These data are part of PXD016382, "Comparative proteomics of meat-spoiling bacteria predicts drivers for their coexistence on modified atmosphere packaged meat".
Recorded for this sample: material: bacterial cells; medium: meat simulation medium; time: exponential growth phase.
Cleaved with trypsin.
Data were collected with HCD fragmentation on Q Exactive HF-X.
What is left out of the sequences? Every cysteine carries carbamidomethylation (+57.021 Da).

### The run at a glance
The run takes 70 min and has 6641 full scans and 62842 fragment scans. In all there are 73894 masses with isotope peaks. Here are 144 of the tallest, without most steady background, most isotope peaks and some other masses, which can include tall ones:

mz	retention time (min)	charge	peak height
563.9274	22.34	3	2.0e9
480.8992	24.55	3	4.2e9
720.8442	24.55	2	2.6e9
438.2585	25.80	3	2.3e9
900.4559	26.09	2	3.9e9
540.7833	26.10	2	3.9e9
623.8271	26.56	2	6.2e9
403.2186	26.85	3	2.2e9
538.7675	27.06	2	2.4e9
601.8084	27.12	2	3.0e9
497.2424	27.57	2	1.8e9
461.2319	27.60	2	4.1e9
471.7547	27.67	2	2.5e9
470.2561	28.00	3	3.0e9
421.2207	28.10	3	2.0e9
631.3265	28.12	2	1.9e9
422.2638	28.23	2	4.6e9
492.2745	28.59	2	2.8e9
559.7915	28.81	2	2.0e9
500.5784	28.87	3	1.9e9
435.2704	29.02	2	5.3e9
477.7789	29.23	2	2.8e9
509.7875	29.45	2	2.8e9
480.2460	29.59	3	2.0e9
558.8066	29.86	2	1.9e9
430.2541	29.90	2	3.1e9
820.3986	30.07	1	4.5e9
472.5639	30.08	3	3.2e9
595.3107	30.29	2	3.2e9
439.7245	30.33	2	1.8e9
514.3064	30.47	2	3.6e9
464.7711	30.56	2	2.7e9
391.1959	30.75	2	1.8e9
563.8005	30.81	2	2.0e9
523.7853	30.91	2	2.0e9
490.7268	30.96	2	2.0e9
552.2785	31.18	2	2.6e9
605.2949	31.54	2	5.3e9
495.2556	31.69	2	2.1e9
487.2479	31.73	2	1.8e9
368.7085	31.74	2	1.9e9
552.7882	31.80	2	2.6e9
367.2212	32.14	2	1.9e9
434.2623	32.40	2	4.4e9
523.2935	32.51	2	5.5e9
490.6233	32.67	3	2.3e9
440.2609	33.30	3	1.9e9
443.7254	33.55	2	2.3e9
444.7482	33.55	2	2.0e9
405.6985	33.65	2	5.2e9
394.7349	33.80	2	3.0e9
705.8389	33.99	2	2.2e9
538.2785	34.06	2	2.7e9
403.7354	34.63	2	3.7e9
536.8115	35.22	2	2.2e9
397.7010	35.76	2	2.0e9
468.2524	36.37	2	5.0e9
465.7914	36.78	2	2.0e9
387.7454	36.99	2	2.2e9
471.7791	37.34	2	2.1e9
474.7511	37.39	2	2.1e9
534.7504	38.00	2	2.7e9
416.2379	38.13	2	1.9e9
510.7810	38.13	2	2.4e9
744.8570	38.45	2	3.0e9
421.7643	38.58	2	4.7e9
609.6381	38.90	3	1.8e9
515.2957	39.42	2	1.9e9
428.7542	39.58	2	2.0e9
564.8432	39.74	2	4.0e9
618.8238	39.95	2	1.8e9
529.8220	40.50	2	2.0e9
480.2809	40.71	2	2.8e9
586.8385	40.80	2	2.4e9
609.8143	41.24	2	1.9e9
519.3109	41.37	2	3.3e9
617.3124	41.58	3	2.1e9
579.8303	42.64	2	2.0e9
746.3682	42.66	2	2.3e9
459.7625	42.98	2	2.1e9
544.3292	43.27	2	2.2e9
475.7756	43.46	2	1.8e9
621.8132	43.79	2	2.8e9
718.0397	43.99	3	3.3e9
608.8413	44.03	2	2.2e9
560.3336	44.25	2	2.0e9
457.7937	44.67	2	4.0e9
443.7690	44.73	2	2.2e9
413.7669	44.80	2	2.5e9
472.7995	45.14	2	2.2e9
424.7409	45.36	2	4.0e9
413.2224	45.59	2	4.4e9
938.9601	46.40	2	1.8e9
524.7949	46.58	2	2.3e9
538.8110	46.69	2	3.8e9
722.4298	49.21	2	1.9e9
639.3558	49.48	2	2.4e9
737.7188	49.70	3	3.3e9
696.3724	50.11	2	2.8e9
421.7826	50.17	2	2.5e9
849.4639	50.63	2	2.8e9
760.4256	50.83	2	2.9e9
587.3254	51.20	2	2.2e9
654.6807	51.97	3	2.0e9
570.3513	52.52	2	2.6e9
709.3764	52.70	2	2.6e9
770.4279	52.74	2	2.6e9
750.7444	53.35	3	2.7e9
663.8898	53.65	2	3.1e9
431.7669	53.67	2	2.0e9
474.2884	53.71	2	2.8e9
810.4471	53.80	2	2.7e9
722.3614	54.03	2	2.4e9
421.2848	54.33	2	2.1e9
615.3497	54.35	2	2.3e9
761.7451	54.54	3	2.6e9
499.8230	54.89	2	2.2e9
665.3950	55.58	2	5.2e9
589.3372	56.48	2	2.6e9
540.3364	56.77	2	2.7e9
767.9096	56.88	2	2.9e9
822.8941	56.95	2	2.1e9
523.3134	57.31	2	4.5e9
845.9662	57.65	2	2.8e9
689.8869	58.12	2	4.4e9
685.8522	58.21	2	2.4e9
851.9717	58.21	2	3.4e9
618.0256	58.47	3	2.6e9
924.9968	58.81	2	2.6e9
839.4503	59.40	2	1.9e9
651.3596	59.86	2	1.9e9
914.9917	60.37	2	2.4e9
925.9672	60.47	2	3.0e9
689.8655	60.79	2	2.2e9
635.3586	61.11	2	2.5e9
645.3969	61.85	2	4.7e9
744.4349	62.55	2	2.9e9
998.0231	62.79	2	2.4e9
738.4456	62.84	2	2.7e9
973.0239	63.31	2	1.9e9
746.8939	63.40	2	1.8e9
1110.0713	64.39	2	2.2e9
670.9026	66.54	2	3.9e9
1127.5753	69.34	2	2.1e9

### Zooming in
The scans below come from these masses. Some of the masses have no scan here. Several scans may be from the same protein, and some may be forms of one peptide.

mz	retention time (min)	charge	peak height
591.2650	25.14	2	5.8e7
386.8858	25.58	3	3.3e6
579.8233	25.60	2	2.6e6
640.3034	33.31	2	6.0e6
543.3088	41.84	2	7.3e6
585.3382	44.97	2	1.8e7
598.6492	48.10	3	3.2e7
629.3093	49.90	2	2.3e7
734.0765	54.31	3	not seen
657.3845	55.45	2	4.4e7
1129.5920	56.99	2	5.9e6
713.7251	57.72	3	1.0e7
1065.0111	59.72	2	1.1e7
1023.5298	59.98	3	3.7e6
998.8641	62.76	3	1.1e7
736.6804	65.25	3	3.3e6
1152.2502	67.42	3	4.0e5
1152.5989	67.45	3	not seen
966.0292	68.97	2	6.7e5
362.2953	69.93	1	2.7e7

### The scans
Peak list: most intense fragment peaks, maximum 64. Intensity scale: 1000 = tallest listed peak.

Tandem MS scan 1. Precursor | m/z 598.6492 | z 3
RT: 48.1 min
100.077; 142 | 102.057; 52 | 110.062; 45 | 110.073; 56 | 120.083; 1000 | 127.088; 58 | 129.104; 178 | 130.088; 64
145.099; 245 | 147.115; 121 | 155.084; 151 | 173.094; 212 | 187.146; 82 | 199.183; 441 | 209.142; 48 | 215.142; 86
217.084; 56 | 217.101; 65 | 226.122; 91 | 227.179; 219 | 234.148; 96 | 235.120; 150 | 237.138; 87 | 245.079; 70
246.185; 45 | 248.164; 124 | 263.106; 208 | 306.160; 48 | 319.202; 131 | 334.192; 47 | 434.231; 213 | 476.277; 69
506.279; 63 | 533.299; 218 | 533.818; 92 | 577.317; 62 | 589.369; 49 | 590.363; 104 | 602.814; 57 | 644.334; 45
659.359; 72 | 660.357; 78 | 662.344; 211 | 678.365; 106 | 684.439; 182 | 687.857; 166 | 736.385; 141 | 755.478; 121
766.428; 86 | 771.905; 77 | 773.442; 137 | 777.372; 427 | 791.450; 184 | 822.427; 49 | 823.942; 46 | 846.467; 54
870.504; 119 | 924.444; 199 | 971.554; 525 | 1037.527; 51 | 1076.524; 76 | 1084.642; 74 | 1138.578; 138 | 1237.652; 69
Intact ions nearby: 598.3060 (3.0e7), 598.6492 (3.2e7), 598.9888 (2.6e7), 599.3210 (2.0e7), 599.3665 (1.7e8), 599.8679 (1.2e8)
Candidate sequences: no confident match

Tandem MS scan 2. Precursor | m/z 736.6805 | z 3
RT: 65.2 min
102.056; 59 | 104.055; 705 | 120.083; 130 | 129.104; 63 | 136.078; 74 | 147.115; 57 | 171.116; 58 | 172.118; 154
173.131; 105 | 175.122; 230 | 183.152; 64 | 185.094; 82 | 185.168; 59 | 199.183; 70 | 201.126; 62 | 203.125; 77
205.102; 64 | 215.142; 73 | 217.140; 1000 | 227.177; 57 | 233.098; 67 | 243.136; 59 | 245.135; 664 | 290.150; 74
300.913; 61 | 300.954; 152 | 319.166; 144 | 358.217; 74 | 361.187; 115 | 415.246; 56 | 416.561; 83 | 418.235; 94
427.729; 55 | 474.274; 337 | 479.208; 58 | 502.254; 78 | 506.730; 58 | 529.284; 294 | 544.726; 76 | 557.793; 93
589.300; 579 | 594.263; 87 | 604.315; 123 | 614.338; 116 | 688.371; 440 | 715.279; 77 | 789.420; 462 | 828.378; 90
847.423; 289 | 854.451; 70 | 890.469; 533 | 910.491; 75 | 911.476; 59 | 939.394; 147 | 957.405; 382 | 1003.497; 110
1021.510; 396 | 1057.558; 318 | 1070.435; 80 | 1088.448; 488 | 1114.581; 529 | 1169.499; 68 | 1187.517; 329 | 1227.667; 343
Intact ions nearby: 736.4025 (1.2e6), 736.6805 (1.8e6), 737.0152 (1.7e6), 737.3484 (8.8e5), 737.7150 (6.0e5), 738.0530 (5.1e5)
Candidate sequences:
#1 EDGFHELEMVMTTVDLADR [confident]
Source protein: 4-diphosphocytidyl-2-C-methyl-D-erythritol kinase (ispE, A0AAW9JT63)
Peak assignments: 102.056 [a1], 104.055 [imm. M], 120.083 [imm. F], 173.131 [int. TV-28], 175.122 [y1], 201.126 [int. TV], 205.102 [int. MT-28], 215.142 [int. EL-28], 233.098 [int. MT], 243.136 [int. EL], 290.150 [y2], 361.187 [y3], 474.274 [y4], 479.208 [b8^2+], 502.254 [y9-18^2+], 544.726 [b9^2+], 589.300 [y5], 594.263 [b10^2+], 688.371 [y6], 715.279 [b6], 789.420 [y7], 890.469 [y8], 939.394 [b8-18], 957.405 [b8], 1003.497 [y9-18], 1021.510 [y9], 1070.435 [b9-18], 1088.448 [b9], 1169.499 [b10-18], 1187.517 [b10]

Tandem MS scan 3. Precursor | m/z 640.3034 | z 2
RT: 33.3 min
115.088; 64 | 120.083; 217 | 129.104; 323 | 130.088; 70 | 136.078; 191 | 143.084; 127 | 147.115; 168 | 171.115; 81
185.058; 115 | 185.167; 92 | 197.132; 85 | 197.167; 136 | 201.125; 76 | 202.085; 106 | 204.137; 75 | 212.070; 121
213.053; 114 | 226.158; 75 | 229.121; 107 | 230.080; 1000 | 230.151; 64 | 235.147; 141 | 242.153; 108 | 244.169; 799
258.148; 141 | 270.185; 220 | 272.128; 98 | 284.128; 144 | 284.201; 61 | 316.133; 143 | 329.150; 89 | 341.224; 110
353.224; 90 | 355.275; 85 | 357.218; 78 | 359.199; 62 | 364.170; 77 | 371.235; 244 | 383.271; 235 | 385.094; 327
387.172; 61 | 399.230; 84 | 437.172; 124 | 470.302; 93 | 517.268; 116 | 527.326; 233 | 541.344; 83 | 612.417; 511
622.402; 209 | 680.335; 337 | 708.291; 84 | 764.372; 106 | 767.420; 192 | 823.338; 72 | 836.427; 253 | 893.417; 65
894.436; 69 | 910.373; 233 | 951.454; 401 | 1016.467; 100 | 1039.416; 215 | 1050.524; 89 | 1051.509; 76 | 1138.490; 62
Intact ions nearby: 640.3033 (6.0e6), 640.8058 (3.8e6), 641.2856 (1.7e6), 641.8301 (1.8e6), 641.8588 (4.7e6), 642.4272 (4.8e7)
Candidate sequences:
#1 N[Deamidated]NVDGVYSADPK [tentative]
#2 NN[Deamidated]VDGVYSADPK [tentative]
Source protein: Uridylate kinase (pyrH, A0AAW9JWX0)
Peak assignments (top candidate): 129.104 [y1-18], 130.088 [y1-17], 136.078 [imm. Y], 147.115 [y1], 202.085 [a2], 212.070 [b2-18], 213.053 [b2-17], 226.158 [y2-18], 230.080 [b2], 244.169 [y2], 272.128 [int. VDG], 284.128 [int. ADP], 329.150 [b3], 359.199 [y3], 437.172 [int. YSAD], 517.268 [y5], 680.335 [y6], 836.427 [y8], 951.454 [y9], 1050.524 [y10]

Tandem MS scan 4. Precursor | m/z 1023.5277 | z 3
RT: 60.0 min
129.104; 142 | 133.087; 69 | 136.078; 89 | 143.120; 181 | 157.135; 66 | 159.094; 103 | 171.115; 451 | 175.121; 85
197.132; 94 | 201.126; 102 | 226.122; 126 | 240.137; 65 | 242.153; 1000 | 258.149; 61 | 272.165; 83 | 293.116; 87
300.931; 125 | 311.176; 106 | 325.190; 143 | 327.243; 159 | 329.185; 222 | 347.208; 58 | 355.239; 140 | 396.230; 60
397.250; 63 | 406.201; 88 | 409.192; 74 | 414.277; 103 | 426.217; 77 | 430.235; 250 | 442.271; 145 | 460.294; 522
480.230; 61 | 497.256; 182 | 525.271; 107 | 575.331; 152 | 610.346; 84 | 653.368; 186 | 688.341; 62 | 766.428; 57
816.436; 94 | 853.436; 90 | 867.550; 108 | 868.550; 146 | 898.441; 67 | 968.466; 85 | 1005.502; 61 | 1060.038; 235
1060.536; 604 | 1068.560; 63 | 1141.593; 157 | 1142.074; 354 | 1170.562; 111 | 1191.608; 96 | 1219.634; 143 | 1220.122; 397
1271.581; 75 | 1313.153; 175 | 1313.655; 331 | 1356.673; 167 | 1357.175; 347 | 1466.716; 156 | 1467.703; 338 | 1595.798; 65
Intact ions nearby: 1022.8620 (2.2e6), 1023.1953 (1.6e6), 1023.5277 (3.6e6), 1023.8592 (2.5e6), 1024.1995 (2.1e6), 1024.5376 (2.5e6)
Candidate sequences: none found

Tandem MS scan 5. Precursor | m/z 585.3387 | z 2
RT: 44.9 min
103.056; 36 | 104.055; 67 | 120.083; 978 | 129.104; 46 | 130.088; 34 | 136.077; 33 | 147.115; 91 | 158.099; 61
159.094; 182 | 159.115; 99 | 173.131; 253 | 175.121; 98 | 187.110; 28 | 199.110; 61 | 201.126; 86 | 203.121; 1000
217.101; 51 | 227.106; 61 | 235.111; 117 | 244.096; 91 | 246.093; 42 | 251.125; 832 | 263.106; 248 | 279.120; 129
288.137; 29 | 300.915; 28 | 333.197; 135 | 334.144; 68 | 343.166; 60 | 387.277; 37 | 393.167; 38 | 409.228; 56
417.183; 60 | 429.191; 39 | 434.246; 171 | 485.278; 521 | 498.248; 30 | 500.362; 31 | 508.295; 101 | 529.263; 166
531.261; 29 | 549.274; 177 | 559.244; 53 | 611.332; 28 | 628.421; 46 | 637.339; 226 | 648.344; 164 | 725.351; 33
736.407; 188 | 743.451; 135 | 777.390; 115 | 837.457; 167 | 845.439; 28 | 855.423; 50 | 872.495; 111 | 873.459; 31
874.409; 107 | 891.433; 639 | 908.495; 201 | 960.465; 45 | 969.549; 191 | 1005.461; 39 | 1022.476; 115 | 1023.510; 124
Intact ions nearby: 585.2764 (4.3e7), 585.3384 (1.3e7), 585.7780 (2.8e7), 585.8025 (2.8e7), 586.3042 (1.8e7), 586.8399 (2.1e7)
Candidate sequences:
#1 SLPEDQIVIR [confident]
Source protein: 4-diphosphocytidyl-2-C-methyl-D-erythritol kinase (ispE, A0AAW9JT63)
Peak assignments: 173.131 [a2], 175.121 [y1], 201.126 [b2], 387.277 [y3], 485.278 [y8^2+], 500.362 [y4], 628.421 [y5], 743.451 [y6], 872.495 [y7], 969.549 [y8]
Probable second peptide in the scan: FDATVEVAYR/2 at m/z 585.80, with 263.106 [b2], 334.144 [b3], 409.228 [y3], 508.295 [y4], 637.339 [y5], 736.407 [y6], 837.457 [y7], 908.495 [y8]

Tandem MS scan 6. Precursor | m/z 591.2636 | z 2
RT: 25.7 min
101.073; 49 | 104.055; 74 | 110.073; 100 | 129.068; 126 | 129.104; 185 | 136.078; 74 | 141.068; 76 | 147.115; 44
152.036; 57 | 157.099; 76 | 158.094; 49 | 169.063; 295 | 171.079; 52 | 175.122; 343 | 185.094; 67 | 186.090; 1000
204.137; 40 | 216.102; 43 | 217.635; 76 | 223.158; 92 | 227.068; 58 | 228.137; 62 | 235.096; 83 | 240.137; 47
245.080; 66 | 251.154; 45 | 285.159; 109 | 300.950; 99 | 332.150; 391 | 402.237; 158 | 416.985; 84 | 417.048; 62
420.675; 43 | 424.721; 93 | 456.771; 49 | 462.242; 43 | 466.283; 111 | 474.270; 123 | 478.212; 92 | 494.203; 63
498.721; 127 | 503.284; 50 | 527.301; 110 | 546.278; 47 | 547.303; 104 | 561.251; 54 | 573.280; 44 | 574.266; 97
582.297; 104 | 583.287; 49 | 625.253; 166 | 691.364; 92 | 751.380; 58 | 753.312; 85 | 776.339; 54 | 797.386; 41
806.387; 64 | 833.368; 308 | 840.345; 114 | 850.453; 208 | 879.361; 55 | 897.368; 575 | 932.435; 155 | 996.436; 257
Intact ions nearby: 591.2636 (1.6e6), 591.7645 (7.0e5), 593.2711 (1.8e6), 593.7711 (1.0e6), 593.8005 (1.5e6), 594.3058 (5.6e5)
Candidate sequences:
#1 GQVGSQM[Oxidation]GMDR [leaning]
#2 GQVGSQMGM[Oxidation]DR [doubtful]
Source protein: Uridylate kinase (pyrH, A0AAW9JWX0)
Peak assignments (top candidate): 101.073 [imm. Q], 104.055 [imm. M], 129.104 [int. VG-28], 157.099 [int. VG], 158.094 [a2], 169.063 [b2-17], 175.122 [y1], 186.090 [b2], 216.102 [int. SQ], 228.137 [int. QV], 285.159 [b3], 420.675 [y7^2+], 478.212 [y4], 498.721 [y9^2+], 561.251 [y5-64], 625.253 [y5], 753.312 [y6], 833.368 [y8-64], 840.345 [y7], 879.361 [y8-18], 897.368 [y8], 932.435 [y9-64], 996.436 [y9]

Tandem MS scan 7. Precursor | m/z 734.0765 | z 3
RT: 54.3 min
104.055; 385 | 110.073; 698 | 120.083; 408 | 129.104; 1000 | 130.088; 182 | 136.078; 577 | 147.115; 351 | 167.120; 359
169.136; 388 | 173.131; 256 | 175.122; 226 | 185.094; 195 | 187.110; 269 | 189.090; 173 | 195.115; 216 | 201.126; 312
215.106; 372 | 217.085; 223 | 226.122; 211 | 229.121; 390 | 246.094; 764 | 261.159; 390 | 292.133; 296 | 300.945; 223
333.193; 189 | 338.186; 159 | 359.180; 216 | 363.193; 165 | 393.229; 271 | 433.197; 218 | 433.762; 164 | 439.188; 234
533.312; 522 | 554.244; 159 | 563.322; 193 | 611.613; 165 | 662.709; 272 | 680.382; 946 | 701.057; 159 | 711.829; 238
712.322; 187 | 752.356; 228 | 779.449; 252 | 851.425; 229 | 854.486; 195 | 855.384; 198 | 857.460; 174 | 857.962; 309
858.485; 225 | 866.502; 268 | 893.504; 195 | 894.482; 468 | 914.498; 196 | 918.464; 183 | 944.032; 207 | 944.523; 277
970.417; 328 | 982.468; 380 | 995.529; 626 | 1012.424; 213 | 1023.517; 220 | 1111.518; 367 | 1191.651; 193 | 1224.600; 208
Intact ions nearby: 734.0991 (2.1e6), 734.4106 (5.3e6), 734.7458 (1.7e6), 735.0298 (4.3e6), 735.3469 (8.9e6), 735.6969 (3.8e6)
Candidate sequences:
#1 VDVTATKFEELTHLEIINK [fairly confident]
Source protein: Uridylate kinase (pyrH, A0AAW9JWX0)
Peak assignments: 110.073 [imm. H], 120.083 [imm. F], 129.104 [y1-18], 130.088 [y1-17], 147.115 [y1], 187.110 [a2], 215.106 [b2], 261.159 [y2], 433.762 [y7^2+], 662.709 [y17^3+], 701.057 [y18^3+], 857.460 [b15^2+], 857.962 [b15^2+ iso1], 893.504 [y15^2+], 944.032 [y16^2+]

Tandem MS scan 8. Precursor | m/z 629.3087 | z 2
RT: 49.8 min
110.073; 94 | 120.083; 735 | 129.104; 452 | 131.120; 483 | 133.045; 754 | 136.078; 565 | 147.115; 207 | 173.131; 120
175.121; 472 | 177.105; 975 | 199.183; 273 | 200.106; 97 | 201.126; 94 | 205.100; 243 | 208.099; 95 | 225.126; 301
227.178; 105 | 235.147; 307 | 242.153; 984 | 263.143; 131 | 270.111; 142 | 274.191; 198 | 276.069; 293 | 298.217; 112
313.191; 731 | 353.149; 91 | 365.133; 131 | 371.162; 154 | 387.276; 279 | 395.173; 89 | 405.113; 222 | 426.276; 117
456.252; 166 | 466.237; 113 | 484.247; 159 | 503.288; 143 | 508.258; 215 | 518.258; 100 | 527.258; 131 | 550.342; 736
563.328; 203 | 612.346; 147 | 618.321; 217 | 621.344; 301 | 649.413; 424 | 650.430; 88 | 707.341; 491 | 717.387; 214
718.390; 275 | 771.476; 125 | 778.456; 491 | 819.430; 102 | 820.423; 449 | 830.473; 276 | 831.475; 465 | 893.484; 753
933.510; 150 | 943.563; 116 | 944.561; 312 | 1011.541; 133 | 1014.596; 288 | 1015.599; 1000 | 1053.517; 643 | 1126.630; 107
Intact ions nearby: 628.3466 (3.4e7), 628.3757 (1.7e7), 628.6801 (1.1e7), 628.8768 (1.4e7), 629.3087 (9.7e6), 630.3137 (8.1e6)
Candidate sequences:
#1 GFCDEVYLVR [confident]
Source protein: 4-diphosphocytidyl-2-C-methyl-D-erythritol kinase (ispE, A0AAW9JT63)
Peak assignments: 120.083 [imm. F], 133.045 [imm. C(cam)], 136.078 [imm. Y], 175.121 [y1], 177.105 [a2], 205.100 [b2], 274.191 [y2], 365.133 [b3], 387.276 [y3], 405.113 [int. CDE], 518.258 [y8-18^2+], 527.258 [y8^2+], 550.342 [y4], 649.413 [y5], 778.456 [y6], 893.484 [y7], 1053.517 [y8]
Probable second peptide in the scan: IQAIIVDQLDK/2 at m/z 628.38, with 147.115 [y1], 242.153 [b2], 313.191 [b3], 426.276 [b4], 503.288 [y4], 618.321 [y5], 717.387 [y6], 830.473 [y7], 943.563 [y8], 1014.596 [y9]

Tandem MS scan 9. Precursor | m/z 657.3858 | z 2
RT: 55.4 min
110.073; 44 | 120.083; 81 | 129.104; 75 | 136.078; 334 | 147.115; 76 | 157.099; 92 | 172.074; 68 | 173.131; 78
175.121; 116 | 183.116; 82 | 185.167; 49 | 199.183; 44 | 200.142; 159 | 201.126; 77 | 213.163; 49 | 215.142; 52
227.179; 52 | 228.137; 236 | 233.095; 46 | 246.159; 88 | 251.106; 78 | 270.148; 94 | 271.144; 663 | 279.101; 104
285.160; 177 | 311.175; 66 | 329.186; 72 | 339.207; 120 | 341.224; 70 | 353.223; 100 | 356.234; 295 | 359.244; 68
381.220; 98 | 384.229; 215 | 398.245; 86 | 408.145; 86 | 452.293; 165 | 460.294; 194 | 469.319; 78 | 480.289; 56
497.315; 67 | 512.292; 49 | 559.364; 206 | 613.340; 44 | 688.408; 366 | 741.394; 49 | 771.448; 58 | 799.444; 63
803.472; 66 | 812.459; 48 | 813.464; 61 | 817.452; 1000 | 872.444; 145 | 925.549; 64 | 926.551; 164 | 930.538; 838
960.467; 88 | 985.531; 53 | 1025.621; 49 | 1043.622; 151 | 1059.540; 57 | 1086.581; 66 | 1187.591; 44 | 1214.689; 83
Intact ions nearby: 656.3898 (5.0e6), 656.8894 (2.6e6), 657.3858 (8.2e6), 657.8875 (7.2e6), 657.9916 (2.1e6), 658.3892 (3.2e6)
Candidate sequences:
#1 VGNLLEEVTIAR [confident]
Source protein: 4-diphosphocytidyl-2-C-methyl-D-erythritol kinase (ispE, A0AAW9JT63)
Peak assignments: 129.104 [a2], 157.099 [b2], 172.074 [int. GN], 173.131 [int. VT-28], 175.121 [y1], 183.116 [int. VT-18], 199.183 [int. LL-28], 201.126 [int. VT], 215.142 [int. TI], 227.179 [int. LL], 246.159 [y2], 271.144 [b3], 285.160 [int. GNL], 341.224 [int. NLL], 356.234 [a4], 359.244 [y3], 384.229 [b4], 398.245 [int. GNLL], 460.294 [y4], 469.319 [a5], 480.289 [b5-17], 497.315 [b5], 559.364 [y5], 688.408 [y6], 799.444 [y7-18], 817.452 [y7], 930.538 [y8], 1025.621 [y9-18], 1043.622 [y9], 1214.689 [y11]
Probable second peptide in the scan: INTIMQTAFFK/2 at m/z 657.36, with 147.115 [y1], 228.137 [b2], 329.186 [b3], 512.292 [y4], 613.340 [y5], 872.444 [y7], 985.531 [y8], 1086.581 [y9]

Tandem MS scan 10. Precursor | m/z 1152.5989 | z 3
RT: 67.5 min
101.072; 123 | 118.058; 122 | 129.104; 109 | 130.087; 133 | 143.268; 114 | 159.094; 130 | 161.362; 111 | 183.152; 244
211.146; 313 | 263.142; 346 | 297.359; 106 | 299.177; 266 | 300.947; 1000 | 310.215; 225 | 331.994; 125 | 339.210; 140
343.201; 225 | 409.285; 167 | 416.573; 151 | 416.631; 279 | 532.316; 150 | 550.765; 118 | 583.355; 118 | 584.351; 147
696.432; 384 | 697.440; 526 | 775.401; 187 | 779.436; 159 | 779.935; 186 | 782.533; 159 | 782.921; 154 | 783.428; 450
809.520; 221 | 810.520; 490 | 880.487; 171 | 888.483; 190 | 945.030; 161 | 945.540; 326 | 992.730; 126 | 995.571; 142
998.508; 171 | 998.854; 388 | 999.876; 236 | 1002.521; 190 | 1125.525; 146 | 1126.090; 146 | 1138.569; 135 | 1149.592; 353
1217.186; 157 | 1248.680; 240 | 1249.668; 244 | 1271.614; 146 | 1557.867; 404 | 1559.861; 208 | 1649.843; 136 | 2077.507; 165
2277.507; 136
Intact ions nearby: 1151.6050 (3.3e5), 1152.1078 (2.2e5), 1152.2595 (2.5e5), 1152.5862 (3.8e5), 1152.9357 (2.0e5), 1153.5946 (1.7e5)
Candidate sequences:
#1 GLQVM[Oxidation]DTTASSLSMDNDIPLVVFNLNETGNIK picked at isotope +3 [tentative]
#2 GLQVMDTTASSLSM[Oxidation]DNDIPLVVFNLNETGNIK picked at isotope +3 [doubtful]
Source protein: Uridylate kinase (pyrH, A0AAW9JWX0)
Peak assignments (top candidate): 101.072 [imm. Q], 129.104 [y1-18], 130.087 [y1-17], 299.177 [b3], 532.316 [y5], 775.401 [y7], 779.436 [y14^2+], 779.935 [y14^2+ iso1], 888.483 [y8], 1002.521 [y9], 1149.592 [y10], 1248.680 [y11], 1557.867 [y14]

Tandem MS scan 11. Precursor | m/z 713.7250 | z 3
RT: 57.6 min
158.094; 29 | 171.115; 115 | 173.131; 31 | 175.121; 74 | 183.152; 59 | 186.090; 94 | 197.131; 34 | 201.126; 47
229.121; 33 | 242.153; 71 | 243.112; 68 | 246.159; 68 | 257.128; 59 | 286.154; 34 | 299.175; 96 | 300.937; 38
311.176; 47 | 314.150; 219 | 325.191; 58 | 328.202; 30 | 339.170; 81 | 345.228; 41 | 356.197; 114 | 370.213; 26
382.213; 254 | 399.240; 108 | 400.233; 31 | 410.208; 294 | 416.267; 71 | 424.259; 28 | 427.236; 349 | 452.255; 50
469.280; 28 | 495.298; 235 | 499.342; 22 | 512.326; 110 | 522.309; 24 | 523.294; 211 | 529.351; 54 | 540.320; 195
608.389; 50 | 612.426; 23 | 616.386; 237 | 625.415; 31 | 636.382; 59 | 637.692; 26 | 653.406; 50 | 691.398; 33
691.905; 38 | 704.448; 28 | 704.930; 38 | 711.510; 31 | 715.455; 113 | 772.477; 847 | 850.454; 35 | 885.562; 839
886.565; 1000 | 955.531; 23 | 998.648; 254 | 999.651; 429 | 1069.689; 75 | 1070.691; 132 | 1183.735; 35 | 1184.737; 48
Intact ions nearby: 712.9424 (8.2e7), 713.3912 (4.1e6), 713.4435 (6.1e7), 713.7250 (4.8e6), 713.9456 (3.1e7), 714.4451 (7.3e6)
Candidate sequences:
#1 VEPIGEMPQCWVVLVKPR picked at isotope +2 [tentative]
Source protein: 4-diphosphocytidyl-2-C-methyl-D-erythritol kinase (ispE, A0AAW9JT63), if the peptide is right
Peak assignments: 158.094 [y1-17], 175.121 [y1], 201.126 [a2], 229.121 [b2], 499.342 [y4], 612.426 [y5], 691.398 [y11^2+], 691.905 [y11^2+ iso1]

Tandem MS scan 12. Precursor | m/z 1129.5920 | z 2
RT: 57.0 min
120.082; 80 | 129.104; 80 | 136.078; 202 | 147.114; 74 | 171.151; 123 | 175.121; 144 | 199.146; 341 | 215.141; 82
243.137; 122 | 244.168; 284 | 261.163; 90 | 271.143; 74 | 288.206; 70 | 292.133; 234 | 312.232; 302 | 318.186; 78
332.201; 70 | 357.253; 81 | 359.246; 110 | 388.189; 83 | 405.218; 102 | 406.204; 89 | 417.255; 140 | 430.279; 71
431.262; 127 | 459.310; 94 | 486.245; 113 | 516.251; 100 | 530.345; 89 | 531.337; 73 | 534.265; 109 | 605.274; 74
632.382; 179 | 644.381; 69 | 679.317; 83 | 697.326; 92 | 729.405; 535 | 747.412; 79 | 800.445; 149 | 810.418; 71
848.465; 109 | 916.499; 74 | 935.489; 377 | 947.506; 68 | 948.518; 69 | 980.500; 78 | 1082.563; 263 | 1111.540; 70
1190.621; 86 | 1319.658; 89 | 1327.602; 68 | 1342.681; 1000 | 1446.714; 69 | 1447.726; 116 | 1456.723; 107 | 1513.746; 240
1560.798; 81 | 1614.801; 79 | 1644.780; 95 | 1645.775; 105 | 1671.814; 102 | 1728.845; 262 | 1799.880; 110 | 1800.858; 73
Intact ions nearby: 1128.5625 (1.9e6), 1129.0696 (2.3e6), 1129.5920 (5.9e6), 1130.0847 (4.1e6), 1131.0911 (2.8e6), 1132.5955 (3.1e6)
Candidate sequences:
#1 VVIFAGGTGNPYFSTDTTAALR [confident]
Source protein: Uridylate kinase (pyrH, A0AAW9JWX0)
Peak assignments: 120.082 [imm. F], 136.078 [imm. Y], 171.151 [a2], 175.121 [y1], 199.146 [b2], 261.163 [int. IF], 288.206 [y2], 312.232 [b3], 332.201 [int. IFA], 359.246 [y3], 430.279 [y4], 530.345 [b5], 531.337 [y5], 632.382 [y6], 644.381 [b7], 729.405 [y7-18], 747.412 [y7], 848.465 [y8], 916.499 [b10], 935.489 [y9], 1082.563 [y10], 1342.681 [y12], 1456.723 [y13], 1513.746 [y14], 1614.801 [y15], 1671.814 [y16], 1728.845 [y17], 1799.880 [y18]
Probable second peptide in the scan: ELYQYIQENQFAPGSMLPK/2 at m/z 1128.57, with 147.114 [y1], 243.137 [b2], 244.168 [y2], 357.253 [y3], 406.204 [b3], 534.265 [b4], 697.326 [b5], 800.445 [y8], 810.418 [b6], 1446.714 [y13]

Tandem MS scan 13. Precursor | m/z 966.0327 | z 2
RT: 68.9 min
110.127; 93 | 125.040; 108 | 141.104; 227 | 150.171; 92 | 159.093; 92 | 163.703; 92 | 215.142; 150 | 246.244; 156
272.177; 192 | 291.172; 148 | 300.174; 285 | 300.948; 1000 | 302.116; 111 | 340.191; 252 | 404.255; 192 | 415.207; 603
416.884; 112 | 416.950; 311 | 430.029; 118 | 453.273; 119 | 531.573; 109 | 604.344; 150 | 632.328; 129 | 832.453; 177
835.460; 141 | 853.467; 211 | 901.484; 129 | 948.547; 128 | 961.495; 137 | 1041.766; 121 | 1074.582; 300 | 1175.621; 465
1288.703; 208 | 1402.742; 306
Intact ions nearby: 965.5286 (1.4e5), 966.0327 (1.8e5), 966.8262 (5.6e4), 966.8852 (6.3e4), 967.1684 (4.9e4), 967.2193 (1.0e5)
Candidate sequences:
#1 LWDLNLTLEEVAELGSK picked at isotope +1 [confident]
Source protein: 4-diphosphocytidyl-2-C-methyl-D-erythritol kinase (ispE, A0AAW9JT63)
Peak assignments: 159.093 [imm. W], 272.177 [a2], 291.172 [y3], 300.174 [b2], 404.255 [y4], 415.207 [b3], 604.344 [y6], 832.453 [y8], 961.495 [y9], 1074.582 [y10], 1175.621 [y11], 1288.703 [y12], 1402.742 [y13]

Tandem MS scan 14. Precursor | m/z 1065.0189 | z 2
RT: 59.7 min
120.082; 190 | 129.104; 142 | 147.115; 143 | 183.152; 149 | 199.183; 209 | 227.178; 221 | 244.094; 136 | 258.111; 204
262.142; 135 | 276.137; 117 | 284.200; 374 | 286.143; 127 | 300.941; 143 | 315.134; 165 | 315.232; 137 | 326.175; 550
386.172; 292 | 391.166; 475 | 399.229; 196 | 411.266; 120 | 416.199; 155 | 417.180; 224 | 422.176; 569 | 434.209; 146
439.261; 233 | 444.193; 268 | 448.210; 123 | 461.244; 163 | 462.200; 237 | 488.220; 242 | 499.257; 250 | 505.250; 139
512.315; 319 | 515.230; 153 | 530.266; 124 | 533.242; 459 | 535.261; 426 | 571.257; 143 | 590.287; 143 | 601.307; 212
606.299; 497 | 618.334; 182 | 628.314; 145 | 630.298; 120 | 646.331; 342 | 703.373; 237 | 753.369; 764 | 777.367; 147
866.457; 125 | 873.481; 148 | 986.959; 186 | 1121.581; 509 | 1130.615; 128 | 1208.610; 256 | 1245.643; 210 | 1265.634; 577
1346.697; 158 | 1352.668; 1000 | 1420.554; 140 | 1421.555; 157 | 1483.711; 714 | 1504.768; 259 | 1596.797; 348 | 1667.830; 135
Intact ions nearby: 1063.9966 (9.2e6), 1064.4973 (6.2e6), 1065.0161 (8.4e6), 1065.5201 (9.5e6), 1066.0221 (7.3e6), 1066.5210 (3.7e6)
Candidate sequences:
#1 FGADAALMSGSGPTIFALCDK [confident]
Source protein: 4-diphosphocytidyl-2-C-methyl-D-erythritol kinase (ispE, A0AAW9JT63)
Peak assignments: 120.082 [imm. F], 129.104 [y1-18], 147.115 [y1], 244.094 [int. GAD], 258.111 [int. ADA], 262.142 [y2], 276.137 [b3], 315.134 [int. GADA], 391.166 [b4], 422.176 [y3], 434.209 [a5], 444.193 [b5-18], 462.200 [b5], 505.250 [a6], 515.230 [b6-18], 533.242 [b6], 535.261 [y4], 606.299 [y5], 618.334 [a7], 628.314 [b7-18], 646.331 [b7], 753.369 [y6], 777.367 [b8], 866.457 [y7], 1121.581 [y10], 1208.610 [y11], 1265.634 [y12], 1352.668 [y13], 1483.711 [y14], 1596.797 [y15], 1667.830 [y16]
Probable second peptide in the scan: IIGIDLGTTNSAVAVLEGGEAK/2 at m/z 1064.59, with 227.178 [b2], 284.200 [b3], 461.244 [y5], 512.315 [b5], 590.287 [y6], 703.373 [y7], 873.481 [y9], 1130.615 [y12]

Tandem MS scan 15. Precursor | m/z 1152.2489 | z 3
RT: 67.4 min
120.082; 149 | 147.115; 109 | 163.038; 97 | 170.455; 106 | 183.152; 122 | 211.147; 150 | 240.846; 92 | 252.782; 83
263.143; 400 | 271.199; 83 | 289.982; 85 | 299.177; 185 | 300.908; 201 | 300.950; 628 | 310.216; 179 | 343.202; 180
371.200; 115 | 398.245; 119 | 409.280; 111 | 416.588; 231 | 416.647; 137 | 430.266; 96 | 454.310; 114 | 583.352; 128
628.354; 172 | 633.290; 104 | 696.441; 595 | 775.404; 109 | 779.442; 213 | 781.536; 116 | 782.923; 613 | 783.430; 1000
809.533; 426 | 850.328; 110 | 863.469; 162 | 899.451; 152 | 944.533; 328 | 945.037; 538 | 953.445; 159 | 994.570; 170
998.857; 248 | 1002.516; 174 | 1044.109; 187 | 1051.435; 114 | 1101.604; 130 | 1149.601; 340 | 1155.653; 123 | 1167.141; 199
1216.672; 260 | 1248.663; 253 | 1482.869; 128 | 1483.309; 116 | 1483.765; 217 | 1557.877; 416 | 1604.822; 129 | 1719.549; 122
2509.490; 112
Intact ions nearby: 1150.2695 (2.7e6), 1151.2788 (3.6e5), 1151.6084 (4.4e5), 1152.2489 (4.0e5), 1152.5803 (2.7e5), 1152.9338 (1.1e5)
Candidate sequences:
#1 GLQVMDTTASSLSM[Oxidation]DNDIPLVVFNLNETGNIK picked at isotope +2 [tentative]
#2 GLQVM[Oxidation]DTTASSLSMDN[Deamidated]DIPLVVFNLNETGNIK picked at isotope +1 [doubtful]
#3 GLQVM[Oxidation]DTTASSLSMDNDIPLVVFNLNETGNIK picked at isotope +2 [doubtful]
Source protein: Uridylate kinase (pyrH, A0AAW9JWX0)
Peak assignments (top candidate): 120.082 [imm. F], 147.115 [y1], 299.177 [b3], 398.245 [b4], 775.404 [y7], 779.442 [y14^2+], 899.451 [b9-18], 1002.516 [y9], 1149.601 [y10], 1248.663 [y11], 1557.877 [y14]

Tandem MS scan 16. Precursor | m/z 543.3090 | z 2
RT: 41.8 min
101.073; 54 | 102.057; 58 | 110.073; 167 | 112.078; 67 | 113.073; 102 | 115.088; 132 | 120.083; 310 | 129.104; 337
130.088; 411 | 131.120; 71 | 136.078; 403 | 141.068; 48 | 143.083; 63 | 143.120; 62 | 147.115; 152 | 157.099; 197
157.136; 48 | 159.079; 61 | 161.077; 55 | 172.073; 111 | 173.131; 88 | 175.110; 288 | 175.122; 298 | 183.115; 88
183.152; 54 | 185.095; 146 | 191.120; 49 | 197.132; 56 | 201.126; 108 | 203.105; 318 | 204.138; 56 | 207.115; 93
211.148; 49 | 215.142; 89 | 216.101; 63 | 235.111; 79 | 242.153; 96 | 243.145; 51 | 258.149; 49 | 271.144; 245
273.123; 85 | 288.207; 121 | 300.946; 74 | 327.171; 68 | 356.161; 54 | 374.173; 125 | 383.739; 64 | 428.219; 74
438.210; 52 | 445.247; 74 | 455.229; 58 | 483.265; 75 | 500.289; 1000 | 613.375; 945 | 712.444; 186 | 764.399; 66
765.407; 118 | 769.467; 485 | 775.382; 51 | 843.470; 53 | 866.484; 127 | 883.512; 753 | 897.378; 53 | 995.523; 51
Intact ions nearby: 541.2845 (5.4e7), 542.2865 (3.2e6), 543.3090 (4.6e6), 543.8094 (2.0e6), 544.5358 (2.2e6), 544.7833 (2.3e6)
Candidate sequences:
#1 TTNGVLPLDR [confident]
Source protein: 4-diphosphocytidyl-2-C-methyl-D-erythritol kinase (ispE, A0AAW9JT63)
Peak assignments: 129.104 [int. GV-28], 157.099 [int. GV], 172.073 [int. NG], 175.110 [a2], 175.122 [y1], 183.152 [int. LP-28], 185.095 [b2-18], 203.105 [b2], 211.148 [int. LP], 216.101 [int. TN], 271.144 [int. NGV], 273.123 [y2-17], 356.161 [b4-18], 374.173 [b4], 455.229 [b5-18], 483.265 [y4-17], 500.289 [y4], 613.375 [y5], 712.444 [y6], 769.467 [y7], 866.484 [y8-17], 883.512 [y8]

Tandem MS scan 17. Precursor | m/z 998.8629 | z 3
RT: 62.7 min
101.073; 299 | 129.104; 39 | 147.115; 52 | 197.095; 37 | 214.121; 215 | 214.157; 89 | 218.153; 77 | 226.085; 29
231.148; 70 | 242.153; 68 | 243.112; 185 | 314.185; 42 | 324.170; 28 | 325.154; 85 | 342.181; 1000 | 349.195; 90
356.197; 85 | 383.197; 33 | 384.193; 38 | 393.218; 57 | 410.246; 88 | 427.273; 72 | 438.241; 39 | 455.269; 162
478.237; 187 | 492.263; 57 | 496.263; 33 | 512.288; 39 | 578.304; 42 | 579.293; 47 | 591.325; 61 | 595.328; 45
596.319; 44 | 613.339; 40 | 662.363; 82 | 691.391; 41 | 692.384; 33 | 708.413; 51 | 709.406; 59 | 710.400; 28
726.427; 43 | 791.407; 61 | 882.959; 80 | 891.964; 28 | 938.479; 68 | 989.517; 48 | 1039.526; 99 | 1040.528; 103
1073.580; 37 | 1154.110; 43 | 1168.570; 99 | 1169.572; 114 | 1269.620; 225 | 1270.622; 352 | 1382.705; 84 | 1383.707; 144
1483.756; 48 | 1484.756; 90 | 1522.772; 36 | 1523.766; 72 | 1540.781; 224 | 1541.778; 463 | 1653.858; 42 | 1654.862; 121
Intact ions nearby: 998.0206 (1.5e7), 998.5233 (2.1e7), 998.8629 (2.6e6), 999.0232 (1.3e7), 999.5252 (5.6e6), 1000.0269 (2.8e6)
Candidate sequences:
#1 VGVSTGSVFSVLSFDTVTHPDTAGMVAAIK picked at isotope +1 [doubtful]
Source protein: 4-diphosphocytidyl-2-C-methyl-D-erythritol kinase (ispE, A0AAW9JT63), if the peptide is right
Peak assignments: 129.104 [a2], 147.115 [y1], 1073.580 [y11], 1154.110 [y22^2+]

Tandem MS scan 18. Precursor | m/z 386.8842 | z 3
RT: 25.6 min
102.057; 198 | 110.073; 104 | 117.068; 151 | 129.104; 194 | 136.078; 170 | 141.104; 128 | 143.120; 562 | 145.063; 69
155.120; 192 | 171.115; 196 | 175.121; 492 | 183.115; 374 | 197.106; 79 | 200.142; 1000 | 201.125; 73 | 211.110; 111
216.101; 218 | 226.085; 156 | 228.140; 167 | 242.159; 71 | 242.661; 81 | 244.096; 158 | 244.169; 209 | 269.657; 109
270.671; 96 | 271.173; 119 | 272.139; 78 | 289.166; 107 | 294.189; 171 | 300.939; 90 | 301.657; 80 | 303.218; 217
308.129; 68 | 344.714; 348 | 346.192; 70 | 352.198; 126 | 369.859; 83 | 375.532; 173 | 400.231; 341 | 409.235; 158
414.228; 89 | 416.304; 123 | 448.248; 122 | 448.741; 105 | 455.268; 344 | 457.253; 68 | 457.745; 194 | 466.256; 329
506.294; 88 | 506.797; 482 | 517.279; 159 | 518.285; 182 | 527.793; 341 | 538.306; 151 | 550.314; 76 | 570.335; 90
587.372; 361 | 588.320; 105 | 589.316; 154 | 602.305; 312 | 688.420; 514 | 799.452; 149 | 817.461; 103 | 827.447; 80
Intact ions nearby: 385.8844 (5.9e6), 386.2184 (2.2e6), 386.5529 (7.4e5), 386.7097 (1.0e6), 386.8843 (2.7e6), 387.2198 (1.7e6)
Candidate sequences:
#1 NLNETGNIKR [confident]
Source protein: Uridylate kinase (pyrH, A0AAW9JWX0)
Peak assignments: 102.057 [imm. E], 175.121 [y1], 200.142 [a2], 211.110 [b2-17], 228.140 [b2], 294.189 [y5^2+], 303.218 [y2], 344.714 [y6^2+], 400.231 [y7-18^2+], 409.235 [y7^2+], 416.304 [y3], 457.253 [y8-18^2+], 457.745 [y8-17^2+], 466.256 [y8^2+], 587.372 [y5], 688.420 [y6], 799.452 [y7-18], 817.461 [y7]

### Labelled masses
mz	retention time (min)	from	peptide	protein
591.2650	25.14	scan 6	GQVGSQM[Oxidation]GMDR (site uncertain)	pyrH
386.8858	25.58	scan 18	NLNETGNIKR	pyrH
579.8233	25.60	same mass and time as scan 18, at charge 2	NLNETGNIKR	pyrH
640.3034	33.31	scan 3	N[Deamidated]NVDGVYSADPK (site uncertain)	pyrH
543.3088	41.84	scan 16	TTNGVLPLDR	ispE
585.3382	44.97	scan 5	SLPEDQIVIR	ispE
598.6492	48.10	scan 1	unassigned	-
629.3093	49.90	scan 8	GFCDEVYLVR	ispE
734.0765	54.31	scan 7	VDVTATKFEELTHLEIINK	pyrH
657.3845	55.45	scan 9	VGNLLEEVTIAR	ispE
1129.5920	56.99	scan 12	VVIFAGGTGNPYFSTDTTAALR	pyrH
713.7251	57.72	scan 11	VEPIGEMPQCWVVLVKPR picked at isotope +2 (only a guess)	ispE, if the peptide is right
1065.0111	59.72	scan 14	FGADAALMSGSGPTIFALCDK	ispE
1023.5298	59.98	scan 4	unassigned	-
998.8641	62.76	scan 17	VGVSTGSVFSVLSFDTVTHPDTAGMVAAIK picked at isotope +1 (only a guess)	ispE, if the peptide is right
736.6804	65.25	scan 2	EDGFHELEMVMTTVDLADR	ispE
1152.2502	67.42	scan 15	GLQVMDTTASSLSM[Oxidation]DNDIPLVVFNLNETGNIK picked at isotope +2 (modification uncertain)	pyrH
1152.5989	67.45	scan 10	GLQVM[Oxidation]DTTASSLSMDNDIPLVVFNLNETGNIK picked at isotope +3 (site uncertain)	pyrH
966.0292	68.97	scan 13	LWDLNLTLEEVAELGSK picked at isotope +1	ispE
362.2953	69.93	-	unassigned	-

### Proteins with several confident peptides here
- Scans 2, 5, 8, 9, 13, 14 and 16: 7 peptides of 4-diphosphocytidyl-2-C-methyl-D-erythritol kinase (ispE, A0AAW9JT63). These scans cover residues 22-40, 45-64, 116-132, 213-224, 238-258 and 271-280 of its 283 residues. Scans 11 and 17 may belong here too.
- Scans 3, 6, 7, 10, 12, 15 and 18: 6 peptides of Uridylate kinase (pyrH, A0AAW9JWX0). These scans cover residues 60-70, 128-149 and 163-226 of its 240 residues.